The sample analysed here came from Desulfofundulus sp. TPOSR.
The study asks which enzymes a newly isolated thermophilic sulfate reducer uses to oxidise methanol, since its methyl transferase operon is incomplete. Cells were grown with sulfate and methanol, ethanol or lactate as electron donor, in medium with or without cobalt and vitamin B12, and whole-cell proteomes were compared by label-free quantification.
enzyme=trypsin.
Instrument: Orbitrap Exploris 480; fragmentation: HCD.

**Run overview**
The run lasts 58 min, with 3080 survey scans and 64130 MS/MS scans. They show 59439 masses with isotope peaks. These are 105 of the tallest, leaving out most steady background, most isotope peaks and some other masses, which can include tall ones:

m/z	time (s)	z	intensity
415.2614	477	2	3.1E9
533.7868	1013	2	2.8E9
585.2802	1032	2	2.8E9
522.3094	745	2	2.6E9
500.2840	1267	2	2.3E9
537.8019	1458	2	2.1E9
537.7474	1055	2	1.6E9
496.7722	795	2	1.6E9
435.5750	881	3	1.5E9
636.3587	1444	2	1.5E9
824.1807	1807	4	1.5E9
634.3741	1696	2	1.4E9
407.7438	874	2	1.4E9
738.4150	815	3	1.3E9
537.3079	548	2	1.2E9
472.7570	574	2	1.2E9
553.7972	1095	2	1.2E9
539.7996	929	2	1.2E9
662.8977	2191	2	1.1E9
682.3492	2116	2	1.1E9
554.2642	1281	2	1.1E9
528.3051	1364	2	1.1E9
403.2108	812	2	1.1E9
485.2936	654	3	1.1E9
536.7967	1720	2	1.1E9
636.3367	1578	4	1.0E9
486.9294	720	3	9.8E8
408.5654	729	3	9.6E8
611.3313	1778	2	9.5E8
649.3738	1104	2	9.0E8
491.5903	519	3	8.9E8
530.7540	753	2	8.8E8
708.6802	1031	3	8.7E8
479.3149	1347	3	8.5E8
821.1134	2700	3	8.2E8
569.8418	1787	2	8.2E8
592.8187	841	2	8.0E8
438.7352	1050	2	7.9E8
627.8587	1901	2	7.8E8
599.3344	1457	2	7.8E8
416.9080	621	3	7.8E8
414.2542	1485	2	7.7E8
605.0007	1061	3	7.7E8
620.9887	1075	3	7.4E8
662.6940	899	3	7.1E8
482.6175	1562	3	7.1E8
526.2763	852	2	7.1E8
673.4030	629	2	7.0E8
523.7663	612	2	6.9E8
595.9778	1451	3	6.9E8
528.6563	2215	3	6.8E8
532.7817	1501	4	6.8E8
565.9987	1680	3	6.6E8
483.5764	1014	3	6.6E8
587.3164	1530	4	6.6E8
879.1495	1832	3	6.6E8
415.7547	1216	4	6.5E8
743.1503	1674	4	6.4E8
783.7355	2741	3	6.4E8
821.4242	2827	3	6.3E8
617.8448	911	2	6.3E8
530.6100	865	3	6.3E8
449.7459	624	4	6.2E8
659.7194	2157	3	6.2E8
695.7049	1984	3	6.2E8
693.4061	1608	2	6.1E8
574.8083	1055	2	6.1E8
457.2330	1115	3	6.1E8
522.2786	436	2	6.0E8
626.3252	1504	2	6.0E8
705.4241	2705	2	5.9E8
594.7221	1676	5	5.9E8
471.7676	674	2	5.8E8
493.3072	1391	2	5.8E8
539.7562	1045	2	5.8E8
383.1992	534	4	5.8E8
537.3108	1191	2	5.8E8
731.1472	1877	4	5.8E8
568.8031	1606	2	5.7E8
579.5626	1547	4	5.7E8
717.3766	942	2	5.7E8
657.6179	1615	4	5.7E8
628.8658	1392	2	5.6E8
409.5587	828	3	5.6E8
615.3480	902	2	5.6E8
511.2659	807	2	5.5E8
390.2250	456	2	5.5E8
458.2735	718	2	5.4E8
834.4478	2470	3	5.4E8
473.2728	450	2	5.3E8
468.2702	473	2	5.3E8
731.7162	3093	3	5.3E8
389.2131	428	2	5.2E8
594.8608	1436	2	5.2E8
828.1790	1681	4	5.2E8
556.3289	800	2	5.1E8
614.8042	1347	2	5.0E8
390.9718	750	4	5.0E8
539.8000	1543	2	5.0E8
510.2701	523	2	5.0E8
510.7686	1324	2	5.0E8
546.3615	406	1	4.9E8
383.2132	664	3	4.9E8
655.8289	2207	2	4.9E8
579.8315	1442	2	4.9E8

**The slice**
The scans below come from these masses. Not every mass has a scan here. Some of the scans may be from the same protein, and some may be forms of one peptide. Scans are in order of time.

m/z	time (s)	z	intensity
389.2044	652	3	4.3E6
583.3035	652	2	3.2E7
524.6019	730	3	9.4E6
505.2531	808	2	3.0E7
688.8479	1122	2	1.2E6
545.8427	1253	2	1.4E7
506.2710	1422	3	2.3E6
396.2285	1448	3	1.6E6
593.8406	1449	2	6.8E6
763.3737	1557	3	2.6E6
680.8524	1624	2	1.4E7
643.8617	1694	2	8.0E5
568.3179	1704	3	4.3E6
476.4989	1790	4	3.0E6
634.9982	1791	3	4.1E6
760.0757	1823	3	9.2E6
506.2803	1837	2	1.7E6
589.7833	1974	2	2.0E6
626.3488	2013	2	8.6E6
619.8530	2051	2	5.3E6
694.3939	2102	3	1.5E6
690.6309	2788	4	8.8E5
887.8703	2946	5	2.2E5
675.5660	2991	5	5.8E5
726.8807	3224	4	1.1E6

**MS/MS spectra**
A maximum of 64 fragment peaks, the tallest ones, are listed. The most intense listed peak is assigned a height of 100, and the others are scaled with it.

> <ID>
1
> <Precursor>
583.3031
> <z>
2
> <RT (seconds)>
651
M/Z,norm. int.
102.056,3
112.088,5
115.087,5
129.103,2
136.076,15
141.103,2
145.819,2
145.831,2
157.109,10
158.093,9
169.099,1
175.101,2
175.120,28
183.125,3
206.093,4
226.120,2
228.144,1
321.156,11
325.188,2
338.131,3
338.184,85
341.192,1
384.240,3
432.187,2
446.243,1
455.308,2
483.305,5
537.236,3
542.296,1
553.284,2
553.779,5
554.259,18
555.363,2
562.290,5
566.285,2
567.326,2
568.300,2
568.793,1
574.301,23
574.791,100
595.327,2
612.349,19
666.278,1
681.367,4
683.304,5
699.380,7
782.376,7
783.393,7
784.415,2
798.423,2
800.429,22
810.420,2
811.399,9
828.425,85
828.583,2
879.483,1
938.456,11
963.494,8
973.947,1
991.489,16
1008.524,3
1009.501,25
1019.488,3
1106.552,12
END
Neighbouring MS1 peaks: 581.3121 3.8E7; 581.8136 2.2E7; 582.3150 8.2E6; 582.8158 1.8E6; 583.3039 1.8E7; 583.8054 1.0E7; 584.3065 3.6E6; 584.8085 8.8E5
Assigned peaks:
precursor-NH3^2	574.791
y2	338.184
b8	828.425
y1	175.120
y9	1009.501
precursor-H2O^2	574.301
a8	800.429
b6	612.349
y4	554.259
b9	991.489
imm. Y	136.076
y2-NH3	321.156
y8	938.456
y1-H2O	157.109
b8-NH3	811.399
y1-NH3	158.093
a9	963.494
y6	782.376
b7	699.380
b5	483.305
imm. R-NH3	112.088
y5	683.304
b7-H2O	681.367
imm. E	102.056
b4	384.240
y4-NH3	537.236
b6-NH3	595.327
b8-H2O	810.420
a5	455.308
b7-H2O^2	341.192
y5-NH3	666.278
b2	228.144
First choice: RAGVVESEYR
Estimated probability: 99%
Other candidates: none close

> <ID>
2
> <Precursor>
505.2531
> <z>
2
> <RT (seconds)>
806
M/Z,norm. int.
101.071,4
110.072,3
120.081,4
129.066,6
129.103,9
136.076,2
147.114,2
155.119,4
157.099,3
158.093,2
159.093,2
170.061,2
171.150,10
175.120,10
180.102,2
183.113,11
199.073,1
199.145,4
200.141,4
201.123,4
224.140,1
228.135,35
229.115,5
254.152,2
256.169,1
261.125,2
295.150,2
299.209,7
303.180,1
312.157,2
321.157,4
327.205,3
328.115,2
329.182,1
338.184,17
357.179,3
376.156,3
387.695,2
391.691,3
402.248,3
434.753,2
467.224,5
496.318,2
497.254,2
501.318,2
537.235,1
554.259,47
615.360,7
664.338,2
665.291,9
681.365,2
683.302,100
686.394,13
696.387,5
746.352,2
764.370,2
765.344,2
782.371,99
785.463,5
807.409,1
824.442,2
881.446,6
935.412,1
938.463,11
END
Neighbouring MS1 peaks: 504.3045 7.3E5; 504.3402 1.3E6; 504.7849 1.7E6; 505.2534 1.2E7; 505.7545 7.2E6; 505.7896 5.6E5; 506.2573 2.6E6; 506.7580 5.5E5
Relative to scan 1, this peptide measures about 156.10 Da lighter. Shared peaks include that scan's y1, y2, y4, y5, y6 and y8. Moved by the same mass: that scan's b4 to 228.135 (b3 here), b5 to 327.205 (b4 here).
Assigned peaks:
y5	683.302
y6	782.371
y4	554.259
b3	228.135
y2	338.184
y8	938.463
VV-CO internal	171.150
y1	175.120
y5-H2O	665.291
GV-CO internal	129.103
a4	299.209
b2	129.066
y7	881.446
y3	467.224
y2-NH3	321.157
VV internal	199.145
a3	200.141
a2	101.071
b4	327.205
GV internal	157.099
y6^2	391.691
y1-NH3	158.093
imm. Y	136.076
y6-NH3	765.344
GVV internal	256.169
y4-NH3	537.235
First choice: AGVVESEYR
Estimated probability: 99%
Other candidates: none close

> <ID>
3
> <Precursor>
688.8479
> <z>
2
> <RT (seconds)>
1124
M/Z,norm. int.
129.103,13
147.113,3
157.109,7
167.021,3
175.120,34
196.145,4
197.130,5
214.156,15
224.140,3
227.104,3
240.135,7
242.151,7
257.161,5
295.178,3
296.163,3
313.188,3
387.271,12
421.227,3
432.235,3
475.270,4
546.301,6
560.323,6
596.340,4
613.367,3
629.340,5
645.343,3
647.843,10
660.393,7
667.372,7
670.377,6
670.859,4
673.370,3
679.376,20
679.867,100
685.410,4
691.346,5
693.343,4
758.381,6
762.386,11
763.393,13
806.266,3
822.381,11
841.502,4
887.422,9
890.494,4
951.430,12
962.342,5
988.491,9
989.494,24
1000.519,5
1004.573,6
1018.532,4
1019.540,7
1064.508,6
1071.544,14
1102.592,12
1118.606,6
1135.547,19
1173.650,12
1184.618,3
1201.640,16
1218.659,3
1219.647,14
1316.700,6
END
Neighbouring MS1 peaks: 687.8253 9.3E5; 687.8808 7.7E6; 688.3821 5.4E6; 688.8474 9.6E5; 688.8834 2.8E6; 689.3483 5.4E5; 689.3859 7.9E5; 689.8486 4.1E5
Assigned peaks:
y1	175.120
y10	1135.547
a2	214.156
y10-CH4SO	1071.544
y8	951.430
y7	822.381
y8-CH4SO	887.422
b2	242.151
y1-H2O	157.109
y9	1064.508
y5	546.301
y7-CH4SO	758.381
y6-CH4SO	629.340
y6	693.343
b3-NH3	296.163
b2-H2O	224.140
b3	313.188
b3-H2O	295.178
First choice: QIALEEM[Oxidation]ATQAR
Estimated probability: 80%
Other candidates: QIALEEM[Oxidation]TAQAR - 20%
The evidence is split between these peptides.

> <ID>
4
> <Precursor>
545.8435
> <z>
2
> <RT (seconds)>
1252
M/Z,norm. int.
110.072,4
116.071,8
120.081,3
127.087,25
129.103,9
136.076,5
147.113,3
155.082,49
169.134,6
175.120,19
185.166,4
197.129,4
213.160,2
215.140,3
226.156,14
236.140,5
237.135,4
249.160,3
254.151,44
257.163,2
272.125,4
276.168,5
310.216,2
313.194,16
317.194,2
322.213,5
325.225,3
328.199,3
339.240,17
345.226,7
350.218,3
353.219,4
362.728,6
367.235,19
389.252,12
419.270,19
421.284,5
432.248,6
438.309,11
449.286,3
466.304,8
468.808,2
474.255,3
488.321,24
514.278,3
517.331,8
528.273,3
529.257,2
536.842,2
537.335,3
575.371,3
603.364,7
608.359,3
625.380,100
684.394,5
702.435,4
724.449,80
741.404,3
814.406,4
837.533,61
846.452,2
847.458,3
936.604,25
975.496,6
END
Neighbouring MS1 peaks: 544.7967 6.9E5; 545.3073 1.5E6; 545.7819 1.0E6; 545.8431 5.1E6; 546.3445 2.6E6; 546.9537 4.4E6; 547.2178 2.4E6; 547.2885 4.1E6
Assigned peaks:
y5	625.380
y6	724.449
y7	837.533
b2	155.082
b3	254.151
y8	936.604
a2	127.087
y4	488.321
y7^2	419.270
b4	367.235
y1	175.120
a4	339.240
y5^2	313.194
a3	226.156
y3	389.252
a5	438.309
b5	466.304
y9^2	517.331
b6	603.364
PV-CO internal	169.134
y6^2	362.728
y2	276.168
b3-H2O	236.140
VH internal	237.135
b7	702.435
imm. H	110.072
VL-CO internal	185.166
PV internal	197.129
LT internal	215.140
LVH internal	350.218
a6	575.371
y5-NH3	608.359
VLVH internal	449.286
VL internal	213.160
precursor-H2O^2	536.842
PVL internal	310.216
y8^2	468.808
First choice: GPVLVHVLTR
Estimated probability: 99%
Other candidates: none close

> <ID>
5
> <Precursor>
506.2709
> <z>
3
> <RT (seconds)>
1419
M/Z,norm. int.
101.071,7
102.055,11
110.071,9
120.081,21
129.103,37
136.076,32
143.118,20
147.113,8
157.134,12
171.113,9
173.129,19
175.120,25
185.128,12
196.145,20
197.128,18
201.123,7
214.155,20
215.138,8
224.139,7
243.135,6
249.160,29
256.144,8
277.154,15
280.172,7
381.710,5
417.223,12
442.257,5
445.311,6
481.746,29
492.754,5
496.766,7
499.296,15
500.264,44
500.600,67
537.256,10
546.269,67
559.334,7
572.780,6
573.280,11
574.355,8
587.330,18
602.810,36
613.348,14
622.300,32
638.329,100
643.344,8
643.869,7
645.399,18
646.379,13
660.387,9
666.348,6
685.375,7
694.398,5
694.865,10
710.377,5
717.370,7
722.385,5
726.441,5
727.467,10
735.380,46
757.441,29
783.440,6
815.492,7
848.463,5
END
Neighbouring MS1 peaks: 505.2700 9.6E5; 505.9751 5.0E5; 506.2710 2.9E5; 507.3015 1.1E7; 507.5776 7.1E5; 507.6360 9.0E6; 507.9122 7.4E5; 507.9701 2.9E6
Assigned peaks:
y11^2	638.329
y9^2	546.269
precursor-NH3^3	500.600
precursor-H2O^3	500.264
y10^2	602.810
y8^2	481.746
y1	175.120
a2	214.155
y5-H2O	613.348
IA-CO internal	157.134
y7^2	417.223
IA internal	185.128
imm. E	102.055
y12^2	694.865
y9-H2O^2	537.256
LE-CO internal	215.138
b2-H2O	224.139
y6-NH3	685.375
a1	101.071
LE internal	243.135
b6-H2O	666.348
First choice: QIALEEMATQARR
Estimated probability: 99%
Other candidates: none close

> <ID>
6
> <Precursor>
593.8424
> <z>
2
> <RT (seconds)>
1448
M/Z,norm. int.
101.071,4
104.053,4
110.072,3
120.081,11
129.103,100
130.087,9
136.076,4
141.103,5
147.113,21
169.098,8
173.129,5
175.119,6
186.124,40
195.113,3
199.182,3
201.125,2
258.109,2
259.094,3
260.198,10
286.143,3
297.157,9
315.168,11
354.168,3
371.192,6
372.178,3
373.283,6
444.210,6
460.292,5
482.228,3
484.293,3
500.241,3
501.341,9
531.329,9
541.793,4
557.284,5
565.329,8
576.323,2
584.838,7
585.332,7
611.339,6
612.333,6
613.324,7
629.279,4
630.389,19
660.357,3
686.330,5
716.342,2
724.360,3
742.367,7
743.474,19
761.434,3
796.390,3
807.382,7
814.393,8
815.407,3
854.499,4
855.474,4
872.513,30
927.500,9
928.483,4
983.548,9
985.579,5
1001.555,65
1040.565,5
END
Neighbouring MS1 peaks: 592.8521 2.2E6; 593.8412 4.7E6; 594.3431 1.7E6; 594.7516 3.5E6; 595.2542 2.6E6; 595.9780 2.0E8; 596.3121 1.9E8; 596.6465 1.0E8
Assigned peaks:
y1-H2O	129.103
y8	1001.555
b2	186.124
y7	872.513
y1	147.113
y5	630.389
y6	743.474
b3	315.168
y2	260.198
y8-H2O	983.548
b3-H2O	297.157
y1-NH3	130.087
y4	501.341
b7	814.393
b2-NH3	169.098
y9^2	565.329
precursor-NH3^2	585.332
precursor-H2O^2	584.838
y3	373.283
b4	444.210
LEQ internal	371.192
b9	1040.565
imm. Q	101.071
y7-H2O	854.499
EEL internal	372.178
EEL-H2O internal	354.168
EE internal	259.094
b7-H2O	796.390
EQ internal	258.109
First choice: GKEELEQLLK
Estimated probability: 99%
Other candidates: none close

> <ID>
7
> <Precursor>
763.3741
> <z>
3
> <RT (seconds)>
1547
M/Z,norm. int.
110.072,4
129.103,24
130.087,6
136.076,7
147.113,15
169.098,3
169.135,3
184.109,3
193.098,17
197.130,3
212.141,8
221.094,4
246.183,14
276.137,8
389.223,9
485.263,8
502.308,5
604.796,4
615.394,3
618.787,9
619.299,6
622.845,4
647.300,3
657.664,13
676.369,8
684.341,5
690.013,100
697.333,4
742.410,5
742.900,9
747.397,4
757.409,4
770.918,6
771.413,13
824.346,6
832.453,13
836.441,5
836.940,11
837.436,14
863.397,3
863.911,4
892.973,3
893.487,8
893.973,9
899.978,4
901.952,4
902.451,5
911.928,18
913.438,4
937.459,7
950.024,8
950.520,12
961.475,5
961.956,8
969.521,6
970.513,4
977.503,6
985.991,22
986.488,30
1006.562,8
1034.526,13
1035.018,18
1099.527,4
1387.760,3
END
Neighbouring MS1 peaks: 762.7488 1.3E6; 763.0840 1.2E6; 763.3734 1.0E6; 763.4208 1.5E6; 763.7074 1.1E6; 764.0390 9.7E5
Assigned peaks:
y19^3	690.013
y18^2 iso1	986.488
y1-H2O	129.103
y18^2	985.991
a2	193.098
y1	147.113
y2	246.183
y8	832.453
y18^3	657.664
y19^2	1034.526
y9^2	485.263
y6	676.369
imm. Y	136.076
y17^2	937.459
y9	969.521
y1-NH3	130.087
y16^2 iso1	902.451
b2	221.094
y11^2	622.845
imm. H	110.072
y16^2	901.952
First choice: GYPPAEENADKFHGVGPFEVK
Estimated probability: 99%
Other candidates: none close

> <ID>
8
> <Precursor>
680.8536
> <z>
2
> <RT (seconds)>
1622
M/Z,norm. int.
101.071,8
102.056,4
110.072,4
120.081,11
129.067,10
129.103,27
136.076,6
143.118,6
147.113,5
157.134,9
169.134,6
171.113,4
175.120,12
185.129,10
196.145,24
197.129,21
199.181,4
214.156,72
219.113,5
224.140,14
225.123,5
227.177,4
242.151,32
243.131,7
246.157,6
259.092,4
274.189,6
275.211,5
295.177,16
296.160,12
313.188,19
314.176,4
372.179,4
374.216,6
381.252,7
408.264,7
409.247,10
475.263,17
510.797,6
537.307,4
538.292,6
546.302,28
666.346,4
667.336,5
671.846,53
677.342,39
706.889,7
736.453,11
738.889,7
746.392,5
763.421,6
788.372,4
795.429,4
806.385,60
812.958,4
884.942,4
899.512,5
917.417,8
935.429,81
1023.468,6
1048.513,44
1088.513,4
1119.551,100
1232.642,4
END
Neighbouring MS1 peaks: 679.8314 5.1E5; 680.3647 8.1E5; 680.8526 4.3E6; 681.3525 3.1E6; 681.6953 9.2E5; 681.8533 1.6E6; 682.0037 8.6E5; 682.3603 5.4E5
Assigned peaks:
y10	1119.551
y8	935.429
a2	214.156
y7	806.385
precursor-H2O^2	671.846
y9	1048.513
y6	677.342
b2	242.151
y5	546.302
b3	313.188
y4	475.263
b3-H2O	295.177
b2-H2O	224.140
b3-NH3	296.160
y1	175.120
b4-NH3	409.247
IA internal	185.129
IA-CO internal	157.134
a1	101.071
y8-H2O	917.417
b4-H2O	408.264
y2	246.157
b5-NH3	538.292
y3	374.216
b2-NH3	225.123
b6-NH3	667.336
y7-H2O	788.372
b6-H2O	666.346
b5-H2O	537.307
LEE internal	372.179
imm. E	102.056
EE internal	259.092
y11	1232.642
First choice: QIALEEMATQAR
Estimated probability: 95%
Other candidates: QIALEEMTAQAR - 5%
The evidence is split between these peptides.

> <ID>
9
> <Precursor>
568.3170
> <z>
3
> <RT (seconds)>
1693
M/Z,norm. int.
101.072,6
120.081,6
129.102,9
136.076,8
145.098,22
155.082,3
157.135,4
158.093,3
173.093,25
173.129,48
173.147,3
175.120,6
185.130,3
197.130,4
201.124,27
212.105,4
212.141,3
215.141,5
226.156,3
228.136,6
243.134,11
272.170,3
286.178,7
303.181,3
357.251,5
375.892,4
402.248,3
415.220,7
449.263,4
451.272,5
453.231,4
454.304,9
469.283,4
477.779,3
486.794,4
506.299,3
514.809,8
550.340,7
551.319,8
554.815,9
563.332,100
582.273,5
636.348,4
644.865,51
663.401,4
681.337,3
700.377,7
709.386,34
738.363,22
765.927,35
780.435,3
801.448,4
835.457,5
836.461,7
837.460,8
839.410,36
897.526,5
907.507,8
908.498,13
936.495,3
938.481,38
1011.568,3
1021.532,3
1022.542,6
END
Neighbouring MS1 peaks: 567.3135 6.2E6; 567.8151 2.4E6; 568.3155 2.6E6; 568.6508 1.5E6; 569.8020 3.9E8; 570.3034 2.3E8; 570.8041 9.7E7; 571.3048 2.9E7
Assigned peaks:
y10^2	563.332
y11^2	644.865
y13^2	765.927
y12^2	709.386
b2	173.093
a2	145.098
LE internal	243.134
y10-NH3^2	554.815
imm. Y	136.076
y9^2	514.809
y12-H2O^2	700.377
b3	286.178
b4	415.220
y1	175.120
LE-CO internal	215.141
y14^2	801.448
AL-CO internal	157.135
y11-NH3^2	636.348
y1-NH3	158.093
AL internal	185.130
y2	272.170
y6^2	402.248
b2-H2O	155.082
y8-NH3^2	477.779
y9-NH3	1011.568
First choice: TALEYPGPAVLRYPR
Estimated probability: 99%
Other candidates: none close

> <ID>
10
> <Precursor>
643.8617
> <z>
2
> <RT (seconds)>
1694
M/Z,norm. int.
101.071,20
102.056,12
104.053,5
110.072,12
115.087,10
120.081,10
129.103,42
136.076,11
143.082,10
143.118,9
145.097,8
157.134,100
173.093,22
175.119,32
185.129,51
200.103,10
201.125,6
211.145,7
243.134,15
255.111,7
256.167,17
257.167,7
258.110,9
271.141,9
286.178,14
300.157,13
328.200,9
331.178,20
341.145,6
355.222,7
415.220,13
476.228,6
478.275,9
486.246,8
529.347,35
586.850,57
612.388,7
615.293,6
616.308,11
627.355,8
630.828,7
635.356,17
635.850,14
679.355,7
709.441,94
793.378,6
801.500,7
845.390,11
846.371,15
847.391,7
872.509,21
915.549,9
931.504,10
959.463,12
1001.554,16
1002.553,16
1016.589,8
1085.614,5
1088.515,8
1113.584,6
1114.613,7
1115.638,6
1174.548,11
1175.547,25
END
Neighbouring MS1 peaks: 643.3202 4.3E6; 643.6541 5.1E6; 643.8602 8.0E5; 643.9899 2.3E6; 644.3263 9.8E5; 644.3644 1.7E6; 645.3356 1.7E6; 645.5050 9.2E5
Against scan 9, the neutral mass is about 416.22 Da lighter. Shared peaks include scan 9's b2, b3, b4 and y1. Moved by the same mass, divided by the ion's charge: that scan's y10^2 to 355.222 (y7^2 here).
Assigned peaks:
y7	709.441
y1	175.119
b2	173.093
y8	872.509
precursor-NH3^2	635.356
y9 iso1	1002.553
y9	1001.554
b3	286.178
b4	415.220
imm. E	102.056
imm. Y	136.076
a2	145.097
y7^2	355.222
y6	612.388
y10	1114.613
First choice: TALEYPGPAVLR
Estimated probability: 99%
Other candidates: none close

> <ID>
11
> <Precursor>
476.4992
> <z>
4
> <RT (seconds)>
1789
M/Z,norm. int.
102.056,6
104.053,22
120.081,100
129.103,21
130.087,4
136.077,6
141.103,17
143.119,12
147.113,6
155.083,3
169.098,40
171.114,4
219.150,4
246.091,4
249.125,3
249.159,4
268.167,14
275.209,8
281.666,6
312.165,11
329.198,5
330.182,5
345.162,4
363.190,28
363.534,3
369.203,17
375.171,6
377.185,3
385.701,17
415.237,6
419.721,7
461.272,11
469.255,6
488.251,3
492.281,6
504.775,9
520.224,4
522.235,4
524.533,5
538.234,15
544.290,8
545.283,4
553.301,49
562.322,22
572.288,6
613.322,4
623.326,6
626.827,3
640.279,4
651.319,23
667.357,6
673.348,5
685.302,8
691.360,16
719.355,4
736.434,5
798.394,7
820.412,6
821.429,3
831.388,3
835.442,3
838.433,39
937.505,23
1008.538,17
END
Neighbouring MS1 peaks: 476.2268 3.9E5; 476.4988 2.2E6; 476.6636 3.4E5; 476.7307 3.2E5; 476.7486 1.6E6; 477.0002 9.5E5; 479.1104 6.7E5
Assigned peaks:
imm. F	120.081
y10^2	553.301
PA internal	169.098
y7	838.433
b5	651.319
y8	937.505
y5	562.322
imm. M	104.053
y1-H2O	129.103
PA-CO internal	141.103
y10^3	369.203
y9	1008.538
y6	691.360
b4	538.234
PAV internal	268.167
AV-CO internal	143.119
y4	461.272
y9^2	504.775
y10-H2O^2	544.290
y2	275.209
y7^2	419.721
b6	798.394
y1	147.113
imm. Y	136.077
FPAV internal	415.237
a5	623.326
imm. E	102.056
y5^2	281.666
y8^2	469.255
b3	375.171
y6-H2O	673.348
b4-H2O	520.224
y1-NH3	130.087
AV internal	171.114
First choice: MDKYIFPAVFETGEKK
Estimated probability: 99%
Other candidates: none close

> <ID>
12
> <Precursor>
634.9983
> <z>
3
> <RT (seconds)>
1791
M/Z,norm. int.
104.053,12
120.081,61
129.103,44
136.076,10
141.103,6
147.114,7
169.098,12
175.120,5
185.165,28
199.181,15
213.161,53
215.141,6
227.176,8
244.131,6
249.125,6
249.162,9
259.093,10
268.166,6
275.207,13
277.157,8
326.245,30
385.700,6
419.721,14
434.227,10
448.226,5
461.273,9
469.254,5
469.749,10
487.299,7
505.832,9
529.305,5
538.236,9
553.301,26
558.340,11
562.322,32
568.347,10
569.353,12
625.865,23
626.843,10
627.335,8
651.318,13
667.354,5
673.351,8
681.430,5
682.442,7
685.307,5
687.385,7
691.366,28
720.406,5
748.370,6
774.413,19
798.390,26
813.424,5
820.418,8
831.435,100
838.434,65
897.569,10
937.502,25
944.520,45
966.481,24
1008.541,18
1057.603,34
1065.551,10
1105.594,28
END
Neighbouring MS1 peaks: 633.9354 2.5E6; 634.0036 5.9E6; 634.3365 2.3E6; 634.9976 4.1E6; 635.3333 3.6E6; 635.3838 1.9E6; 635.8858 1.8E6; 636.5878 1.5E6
The same neutral mass as scan 11, in a different charge state and at about the same time. The peaks in common include scan 11's y5, y6, y7, y7^2, y8, y8^2, y9 and y10^2.
Assigned peaks:
y7	838.434
imm. F	120.081
y1-H2O	129.103
y5	562.322
y10	1105.594
y6	691.366
b6	798.390
y10^2	553.301
y8	937.502
b8	966.481
y9	1008.541
y7^2	419.721
y2	275.207
b5	651.318
PA internal	169.098
imm. M	104.053
imm. Y	136.076
b9	1065.551
y4	461.273
YI-CO internal	249.162
b4	538.236
y6-H2O	673.351
YI internal	277.157
y7-H2O	820.418
y1	147.114
DK internal	244.131
PAV internal	268.166
PA-CO internal	141.103
y8^2	469.254
b7^2	448.226
First choice: MDKYIFPAVFETGEKK
Estimated probability: 99%
Other candidates: none close
Probable co-eluting peptide: LVLLGSEAAAVAR [z=2] - y1 175.120, b2 213.161, b3 326.245, y5 487.299, y6 558.340, y7 687.385, y8 774.413, y9 831.435, y10 944.520, y11 1057.603

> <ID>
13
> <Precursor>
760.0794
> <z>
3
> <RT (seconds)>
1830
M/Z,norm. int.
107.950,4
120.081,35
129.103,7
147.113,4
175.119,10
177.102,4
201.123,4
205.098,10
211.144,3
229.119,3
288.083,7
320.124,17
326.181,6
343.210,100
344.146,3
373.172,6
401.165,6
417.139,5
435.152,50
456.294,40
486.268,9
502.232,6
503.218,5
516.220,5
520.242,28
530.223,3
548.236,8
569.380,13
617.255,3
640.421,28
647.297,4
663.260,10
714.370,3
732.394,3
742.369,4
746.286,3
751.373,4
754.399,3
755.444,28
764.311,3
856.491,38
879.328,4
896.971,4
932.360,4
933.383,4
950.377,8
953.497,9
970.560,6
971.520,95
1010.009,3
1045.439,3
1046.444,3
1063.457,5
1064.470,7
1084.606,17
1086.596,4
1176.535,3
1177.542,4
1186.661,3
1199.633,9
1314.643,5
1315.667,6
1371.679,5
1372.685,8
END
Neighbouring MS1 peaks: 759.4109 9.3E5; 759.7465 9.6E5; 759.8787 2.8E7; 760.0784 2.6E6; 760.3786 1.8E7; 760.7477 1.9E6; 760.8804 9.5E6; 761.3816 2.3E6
Assigned peaks:
b4	486.268
y1-H2O	129.103
y15^2	896.971
y1	147.113
b17^2	1010.009
precursor-NH3^3	754.399
y10	1186.661
b6	714.370
First choice: LRTDPMYSKGKEELEQLLK
Estimated probability: 90%
Other candidates: none close
Probable co-eluting peptide: FGDDIDTDAIIPAR [z=2] - y1 175.119, b2 205.098, b3 320.124, y3 343.210, b4 435.152, y4 456.294, b5 548.236, b6 663.260, y7 755.444, b7 764.311, y8 856.491, b8 879.328, b9 950.377, b10 1063.457, b11 1176.535, y12 1314.643, y13 1371.679

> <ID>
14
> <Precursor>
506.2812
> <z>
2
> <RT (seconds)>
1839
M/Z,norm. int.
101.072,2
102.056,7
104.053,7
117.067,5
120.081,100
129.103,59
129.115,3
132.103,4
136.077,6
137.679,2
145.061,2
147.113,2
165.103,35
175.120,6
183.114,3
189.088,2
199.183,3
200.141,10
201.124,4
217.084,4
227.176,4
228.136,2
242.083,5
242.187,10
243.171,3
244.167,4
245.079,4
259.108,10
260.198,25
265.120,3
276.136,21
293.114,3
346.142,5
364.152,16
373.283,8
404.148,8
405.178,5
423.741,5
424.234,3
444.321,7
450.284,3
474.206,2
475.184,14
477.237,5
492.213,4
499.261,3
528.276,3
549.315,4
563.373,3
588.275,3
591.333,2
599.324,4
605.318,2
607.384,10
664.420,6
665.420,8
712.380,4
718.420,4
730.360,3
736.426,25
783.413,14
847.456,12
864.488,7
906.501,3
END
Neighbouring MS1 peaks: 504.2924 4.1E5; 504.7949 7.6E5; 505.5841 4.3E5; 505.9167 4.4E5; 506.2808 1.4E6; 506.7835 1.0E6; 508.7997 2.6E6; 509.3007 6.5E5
Assigned peaks:
imm. F	120.081
y6	736.426
y2	260.198
b2	276.136
EYA internal	364.152
y7-NH3	847.456
y5	607.384
b2-NH3	259.108
y2-H2O	242.187
y3	373.283
y7	864.488
y4	444.321
imm. E	102.056
imm. Y	136.077
b3	405.178
EYA-H2O internal	346.142
EYAL internal	477.237
y7-H2O^2	423.741
y1	132.103
y6-H2O	718.420
QEYA internal	492.213
y7-NH3^2	424.234
EY internal	293.114
y2-NH3	243.171
EY-CO internal	265.120
imm. Q	101.072
First choice: FQEYALKL
Estimated probability: 99%
Other candidates: none close

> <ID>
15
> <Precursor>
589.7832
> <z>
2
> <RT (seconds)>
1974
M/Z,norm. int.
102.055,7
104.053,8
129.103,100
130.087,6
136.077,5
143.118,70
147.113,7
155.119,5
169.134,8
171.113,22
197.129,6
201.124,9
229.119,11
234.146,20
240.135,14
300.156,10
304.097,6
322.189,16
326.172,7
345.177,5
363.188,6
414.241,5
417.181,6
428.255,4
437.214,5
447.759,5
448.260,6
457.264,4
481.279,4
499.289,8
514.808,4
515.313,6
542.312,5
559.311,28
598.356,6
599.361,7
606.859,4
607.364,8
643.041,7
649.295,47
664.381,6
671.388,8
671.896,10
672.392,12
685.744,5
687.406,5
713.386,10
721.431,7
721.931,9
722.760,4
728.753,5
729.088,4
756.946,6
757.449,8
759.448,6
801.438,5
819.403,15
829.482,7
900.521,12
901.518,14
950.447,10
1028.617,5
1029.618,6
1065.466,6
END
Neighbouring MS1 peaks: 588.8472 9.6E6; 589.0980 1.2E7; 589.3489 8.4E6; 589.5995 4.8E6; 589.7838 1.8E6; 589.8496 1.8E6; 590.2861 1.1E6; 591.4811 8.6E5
Assigned peaks:
y5	649.295
y2	322.189
y7	819.403
b2	229.119
y8	950.447
a2	201.124
imm. M	104.053
y9	1065.466
b4	417.181
y3	437.214
First choice: LDMGLPDDFR
Estimated probability: 99%
Other candidates: none close
Probable co-eluting peptide: GIEKAVDKAVEAIKAAAKPVESK [z=4] - y1 147.113, b2 171.113, y2 234.146, b3 300.156, y3 363.188, b4 428.255, b5 499.289, y5 559.311, b6 598.356, y6 687.406, b7 713.386, y8 829.482, y9 900.521, y10 1028.617

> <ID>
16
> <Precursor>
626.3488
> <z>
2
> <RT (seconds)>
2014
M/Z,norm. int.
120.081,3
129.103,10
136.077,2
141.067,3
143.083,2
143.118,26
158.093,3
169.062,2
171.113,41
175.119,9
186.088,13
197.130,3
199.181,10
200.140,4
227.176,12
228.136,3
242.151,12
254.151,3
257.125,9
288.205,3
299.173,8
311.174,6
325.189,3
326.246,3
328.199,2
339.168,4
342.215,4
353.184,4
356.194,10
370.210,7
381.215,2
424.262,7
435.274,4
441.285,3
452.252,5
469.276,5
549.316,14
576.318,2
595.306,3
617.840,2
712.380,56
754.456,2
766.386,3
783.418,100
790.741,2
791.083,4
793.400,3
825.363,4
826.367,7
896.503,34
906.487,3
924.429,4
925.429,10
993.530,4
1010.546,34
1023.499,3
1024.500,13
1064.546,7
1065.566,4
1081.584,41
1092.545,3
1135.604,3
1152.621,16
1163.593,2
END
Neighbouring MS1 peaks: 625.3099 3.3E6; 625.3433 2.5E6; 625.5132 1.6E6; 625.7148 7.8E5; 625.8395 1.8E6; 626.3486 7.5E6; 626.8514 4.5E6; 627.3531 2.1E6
Assigned peaks:
y6	783.418
y5	712.380
b2	171.113
y9	1081.584
y8	1010.546
y7	896.503
a2	143.118
y10	1152.621
y4	549.316
AN internal	186.088
b3	242.151
b4	356.194
AAN internal	257.125
y1	175.119
ANL internal	299.173
AANL internal	370.210
y9-NH3	1064.546
b5-NH3	452.252
b5	469.276
NL-CO internal	200.140
b4-NH3	339.168
y3	435.274
NL internal	228.136
y1-NH3	158.093
y2	288.205
a5	441.285
imm. F	120.081
y6-NH3	766.386
precursor-NH3^2	617.840
imm. Y	136.077
AA internal	143.083
a4	328.199
First choice: VAANLAYNFLR
Estimated probability: 99%
Other candidates: none close
Probable co-eluting peptide: ILVVDDAAFMR [z=2] - b2 227.176, b3 326.246, y5 595.306, y7 825.363, y8 924.429, y9 1023.499

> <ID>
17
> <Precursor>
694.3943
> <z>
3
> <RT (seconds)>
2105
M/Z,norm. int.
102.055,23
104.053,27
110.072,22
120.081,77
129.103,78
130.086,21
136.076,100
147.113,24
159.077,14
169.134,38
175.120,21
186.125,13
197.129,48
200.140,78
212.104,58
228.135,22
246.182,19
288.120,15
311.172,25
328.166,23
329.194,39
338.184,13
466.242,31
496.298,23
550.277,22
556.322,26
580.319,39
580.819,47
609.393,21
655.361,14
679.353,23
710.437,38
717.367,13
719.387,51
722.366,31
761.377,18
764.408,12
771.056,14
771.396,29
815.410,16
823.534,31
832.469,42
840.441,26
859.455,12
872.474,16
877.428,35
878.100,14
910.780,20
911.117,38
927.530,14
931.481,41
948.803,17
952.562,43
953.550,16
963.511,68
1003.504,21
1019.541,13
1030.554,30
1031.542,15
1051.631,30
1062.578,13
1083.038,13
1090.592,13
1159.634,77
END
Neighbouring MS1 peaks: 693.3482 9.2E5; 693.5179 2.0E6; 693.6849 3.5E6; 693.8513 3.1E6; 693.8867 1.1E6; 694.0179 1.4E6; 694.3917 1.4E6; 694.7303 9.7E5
Assigned peaks:
y8	952.562
b10	931.481
y6	710.437
b10^2	466.242
b11	1030.554
y9	1051.631
imm. E	102.055
y4	496.298
b6	550.277
imm. H	110.072
y1	175.120
y5	609.393
b8	761.377
First choice: NGGHLAPNLGVVELTLALHR
Estimated probability: 90%
Other candidates: none close

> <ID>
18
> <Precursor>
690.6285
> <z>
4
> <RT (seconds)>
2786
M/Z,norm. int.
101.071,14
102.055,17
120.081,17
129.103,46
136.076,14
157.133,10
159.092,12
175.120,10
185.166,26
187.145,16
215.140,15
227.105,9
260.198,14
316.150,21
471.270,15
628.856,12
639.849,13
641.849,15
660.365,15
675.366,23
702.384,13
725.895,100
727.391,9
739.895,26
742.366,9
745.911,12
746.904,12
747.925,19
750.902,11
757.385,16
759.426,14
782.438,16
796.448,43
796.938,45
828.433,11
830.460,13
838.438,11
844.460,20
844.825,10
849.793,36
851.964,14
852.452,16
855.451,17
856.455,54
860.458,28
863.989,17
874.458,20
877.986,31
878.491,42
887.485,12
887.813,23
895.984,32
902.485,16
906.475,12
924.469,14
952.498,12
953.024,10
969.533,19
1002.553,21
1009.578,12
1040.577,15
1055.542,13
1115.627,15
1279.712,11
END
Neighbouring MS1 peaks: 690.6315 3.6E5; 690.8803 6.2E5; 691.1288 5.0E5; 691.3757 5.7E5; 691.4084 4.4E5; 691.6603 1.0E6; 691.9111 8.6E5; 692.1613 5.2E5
Assigned peaks:
b7	856.455
y1-H2O	129.103
y13^2	796.448
y21^3	849.793
y15^2	895.984
y14^2	860.458
a2	185.166
y12^2	739.895
y11^2	675.366
y22^3 iso1	887.813
y8	1002.553
y7	874.458
b8	969.533
imm. E	102.055
b9	1040.577
y9	1115.627
y6	759.426
imm. Q	101.071
y2	260.198
imm. Y	136.076
y14-NH3^2	851.964
y10^2	639.849
y22^3	887.485
b8-NH3	952.498
b7-H2O	838.438
First choice: VLTRQEELAQLEAYLKDLQEEIK
Estimated probability: 99%
Other candidates: none close

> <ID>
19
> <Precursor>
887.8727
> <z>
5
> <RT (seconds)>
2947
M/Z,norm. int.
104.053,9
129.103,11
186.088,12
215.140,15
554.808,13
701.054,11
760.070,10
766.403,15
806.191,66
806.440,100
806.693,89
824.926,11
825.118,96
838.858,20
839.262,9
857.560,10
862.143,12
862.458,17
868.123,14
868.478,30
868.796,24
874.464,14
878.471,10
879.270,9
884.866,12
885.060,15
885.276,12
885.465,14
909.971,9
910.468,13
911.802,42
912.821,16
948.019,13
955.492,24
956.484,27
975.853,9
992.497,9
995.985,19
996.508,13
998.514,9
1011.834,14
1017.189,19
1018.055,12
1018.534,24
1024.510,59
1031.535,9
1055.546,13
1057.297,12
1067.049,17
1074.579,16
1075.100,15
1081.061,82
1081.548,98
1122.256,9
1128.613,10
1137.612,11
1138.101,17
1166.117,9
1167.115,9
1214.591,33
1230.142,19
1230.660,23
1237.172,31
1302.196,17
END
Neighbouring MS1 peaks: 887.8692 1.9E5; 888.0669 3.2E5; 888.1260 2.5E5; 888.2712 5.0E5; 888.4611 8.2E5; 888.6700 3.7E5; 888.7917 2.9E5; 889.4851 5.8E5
Assigned peaks: none made
First choice: not identified

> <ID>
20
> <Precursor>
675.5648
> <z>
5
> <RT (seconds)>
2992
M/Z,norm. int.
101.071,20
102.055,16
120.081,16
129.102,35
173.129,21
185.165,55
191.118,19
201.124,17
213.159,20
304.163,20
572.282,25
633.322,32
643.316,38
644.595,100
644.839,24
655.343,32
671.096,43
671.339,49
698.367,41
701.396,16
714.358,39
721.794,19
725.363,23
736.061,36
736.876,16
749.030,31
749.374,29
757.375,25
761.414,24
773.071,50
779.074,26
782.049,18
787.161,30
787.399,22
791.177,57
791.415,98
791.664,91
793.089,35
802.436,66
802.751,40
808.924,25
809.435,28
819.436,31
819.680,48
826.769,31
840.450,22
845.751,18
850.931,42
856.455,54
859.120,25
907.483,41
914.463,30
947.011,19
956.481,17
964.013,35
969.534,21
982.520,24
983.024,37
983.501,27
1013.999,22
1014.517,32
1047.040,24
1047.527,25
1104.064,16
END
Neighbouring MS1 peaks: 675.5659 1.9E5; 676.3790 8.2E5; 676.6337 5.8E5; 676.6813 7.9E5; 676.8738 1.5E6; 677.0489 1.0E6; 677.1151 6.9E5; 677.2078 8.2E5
Against scan 18, this peptide measures about 614.30 Da heavier. Shared peaks include that scan's b7 and b8. Shifted by that mass, divided by the ion's charge: that scan's y10^2 to 947.011 (y15^2 here), y11^2 to 982.520 (y16^2 here), y12^2 to 1047.040 (y17^2 here).
Assigned peaks:
y20^3	802.436
a2	185.165
b7	856.455
y17^3	698.367
y16^2 iso1	983.024
y18^3	736.061
y16^3	655.343
y5	633.322
y13^2	808.924
y6	761.414
y17^2	1047.040
y16^2	982.520
b8	969.534
y2	304.163
imm. Q	101.071
b2	213.159
y15^2	947.011
imm. E	102.055
First choice: VLTRQEELAQLEAYLKDLQEEIKTVEER
Estimated probability: 90%
Other candidates: none close

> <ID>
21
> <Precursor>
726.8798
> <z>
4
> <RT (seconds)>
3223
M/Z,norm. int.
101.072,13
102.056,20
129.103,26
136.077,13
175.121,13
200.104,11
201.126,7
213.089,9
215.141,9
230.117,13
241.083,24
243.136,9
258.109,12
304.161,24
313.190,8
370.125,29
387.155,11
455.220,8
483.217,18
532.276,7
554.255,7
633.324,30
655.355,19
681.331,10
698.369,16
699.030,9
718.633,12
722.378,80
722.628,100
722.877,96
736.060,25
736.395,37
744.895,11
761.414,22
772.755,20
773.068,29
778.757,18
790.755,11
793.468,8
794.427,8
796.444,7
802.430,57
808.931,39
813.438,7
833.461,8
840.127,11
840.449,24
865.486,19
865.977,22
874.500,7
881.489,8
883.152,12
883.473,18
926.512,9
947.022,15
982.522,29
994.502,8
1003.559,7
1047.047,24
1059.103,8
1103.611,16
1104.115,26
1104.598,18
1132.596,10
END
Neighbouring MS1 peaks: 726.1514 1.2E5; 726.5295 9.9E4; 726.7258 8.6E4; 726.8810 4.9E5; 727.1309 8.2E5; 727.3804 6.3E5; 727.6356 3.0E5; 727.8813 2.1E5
Relative to scan 20, the neutral mass is about 469.30 Da lighter. Shared peaks include scan 20's y13^2, y15^2, y16^2, y16^3, y17^2, y17^3, y18^3 and y20^3. Shifted by that mass: scan 20's b7 to 387.155 (b3 here).
Assigned peaks:
precursor-NH3^4	722.628
precursor-NH3^4 iso1	722.877
precursor-H2O^4	722.378
y20^3	802.430
y13^2	808.931
y18^3 iso1	736.395
y5	633.324
y16^2	982.522
b3-NH3	370.125
y18^2 iso1	1104.115
y18^3	736.060
y17^2	1047.047
b2-NH3	241.083
y2	304.161
y6	761.414
imm. E	102.056
y16^3	655.355
y14^2	865.486
y19^3	778.757
b4-NH3	483.217
y17^3	698.369
y18^2	1103.611
y15^2	947.022
imm. Y	136.077
a2	230.117
a1	101.072
y1	175.121
b2	258.109
y22^3	883.152
y12^2	744.895
y21^3	840.127
b3	387.155
AQ internal	200.104
b6-H2O	681.331
y9	1132.596
EL internal	243.136
EL-CO internal	215.141
LAQ internal	313.190
b9-H2O	994.502
b5-NH3	554.255
y4	532.276
y8	1003.559
y7	874.500
TV internal	201.126
First choice: QEELAQLEAYLKDLQEEIKTVEER
Estimated probability: 99%
Other candidates: none close

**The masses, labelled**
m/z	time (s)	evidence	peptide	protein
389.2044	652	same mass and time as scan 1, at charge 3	RAGVVESEYR	CRISPR-associated protein TM1802 (Cas_TM1802) (A0A1M6MEN3)
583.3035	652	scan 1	RAGVVESEYR	CRISPR-associated protein TM1802 (Cas_TM1802) (A0A1M6MEN3)
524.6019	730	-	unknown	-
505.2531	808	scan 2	AGVVESEYR	CRISPR-associated protein TM1802 (Cas_TM1802) (A0A1M6MEN3)
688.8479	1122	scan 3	QIALEEM[Oxidation]ATQAR (uncertain)	UPF0145 protein SAMN02745219_00962 (A0A1M6DLC1), if the peptide is right
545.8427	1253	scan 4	GPVLVHVLTR	dxs
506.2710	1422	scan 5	QIALEEMATQARR	UPF0145 protein SAMN02745219_00962 (A0A1M6DLC1)
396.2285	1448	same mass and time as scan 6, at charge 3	GKEELEQLLK	dxs
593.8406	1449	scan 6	GKEELEQLLK	dxs
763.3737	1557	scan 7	GYPPAEENADKFHGVGPFEVK	dxs
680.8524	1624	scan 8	QIALEEMATQAR	UPF0145 protein SAMN02745219_00962 (A0A1M6DLC1)
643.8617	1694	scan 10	TALEYPGPAVLR	dxs
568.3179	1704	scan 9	TALEYPGPAVLRYPR	dxs
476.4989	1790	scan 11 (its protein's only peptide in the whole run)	MDKYIFPAVFETGEKK	Predicted nuclease of the RNAse H fold, HicB family (A0A1M6M2X9) (rests on one peptide)
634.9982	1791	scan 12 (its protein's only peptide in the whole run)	MDKYIFPAVFETGEKK	Predicted nuclease of the RNAse H fold, HicB family (A0A1M6M2X9) (rests on one peptide)
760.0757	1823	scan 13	LRTDPMYSKGKEELEQLLK	dxs
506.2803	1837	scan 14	FQEYALKL	CRISPR-associated protein TM1802 (Cas_TM1802) (A0A1M6MEN3)
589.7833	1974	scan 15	LDMGLPDDFR	CRISPR-associated protein TM1802 (Cas_TM1802) (A0A1M6MEN3)
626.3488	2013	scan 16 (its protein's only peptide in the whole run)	VAANLAYNFLR	Sigma-70 family RNA polymerase sigma factor (A0A6N7ISF3) (rests on one peptide)
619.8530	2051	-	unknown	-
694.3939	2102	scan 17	NGGHLAPNLGVVELTLALHR	dxs
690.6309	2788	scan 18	VLTRQEELAQLEAYLKDLQEEIK	DUF5320 domain-containing protein (A0A1M6IQL8)
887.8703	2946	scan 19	unknown	-
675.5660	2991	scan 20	VLTRQEELAQLEAYLKDLQEEIKTVEER	DUF5320 domain-containing protein (A0A1M6IQL8)
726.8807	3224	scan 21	QEELAQLEAYLKDLQEEIKTVEER	DUF5320 domain-containing protein (A0A1M6IQL8)

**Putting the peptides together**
- Scans 1, 2, 14 and 15: 4 peptides of CRISPR-associated protein TM1802 (Cas_TM1802) (SAMN02745219_03415, A0A1M6MEN3, Desulfofundulus thermosubterraneus). These scans cover residues 636-652 and 654-663 of its 694 residues.
- Scans 4, 6, 7, 9, 10, 13 and 17: 7 peptides of 1-deoxy-D-xylulose-5-phosphate synthase (dxs, A0A1M6I6A2, Desulfofundulus thermosubterraneus). These scans cover residues 40-59, 193-211, 272-281, 285-305 and 461-475 of its 639 residues.
- Scans 5 and 8: 2 peptides of UPF0145 protein SAMN02745219_00962 (SAMN02745219_00962, A0A1M6DLC1, Desulfofundulus thermosubterraneus). These scans cover residues 59-71 of its 104 residues. Scan 3 may belong here too.
- Scans 18, 20 and 21: 3 peptides of DUF5320 domain-containing protein (SAMN02745219_02397, A0A1M6IQL8, Desulfofundulus thermosubterraneus). These scans cover residues 39-66 of its 72 residues.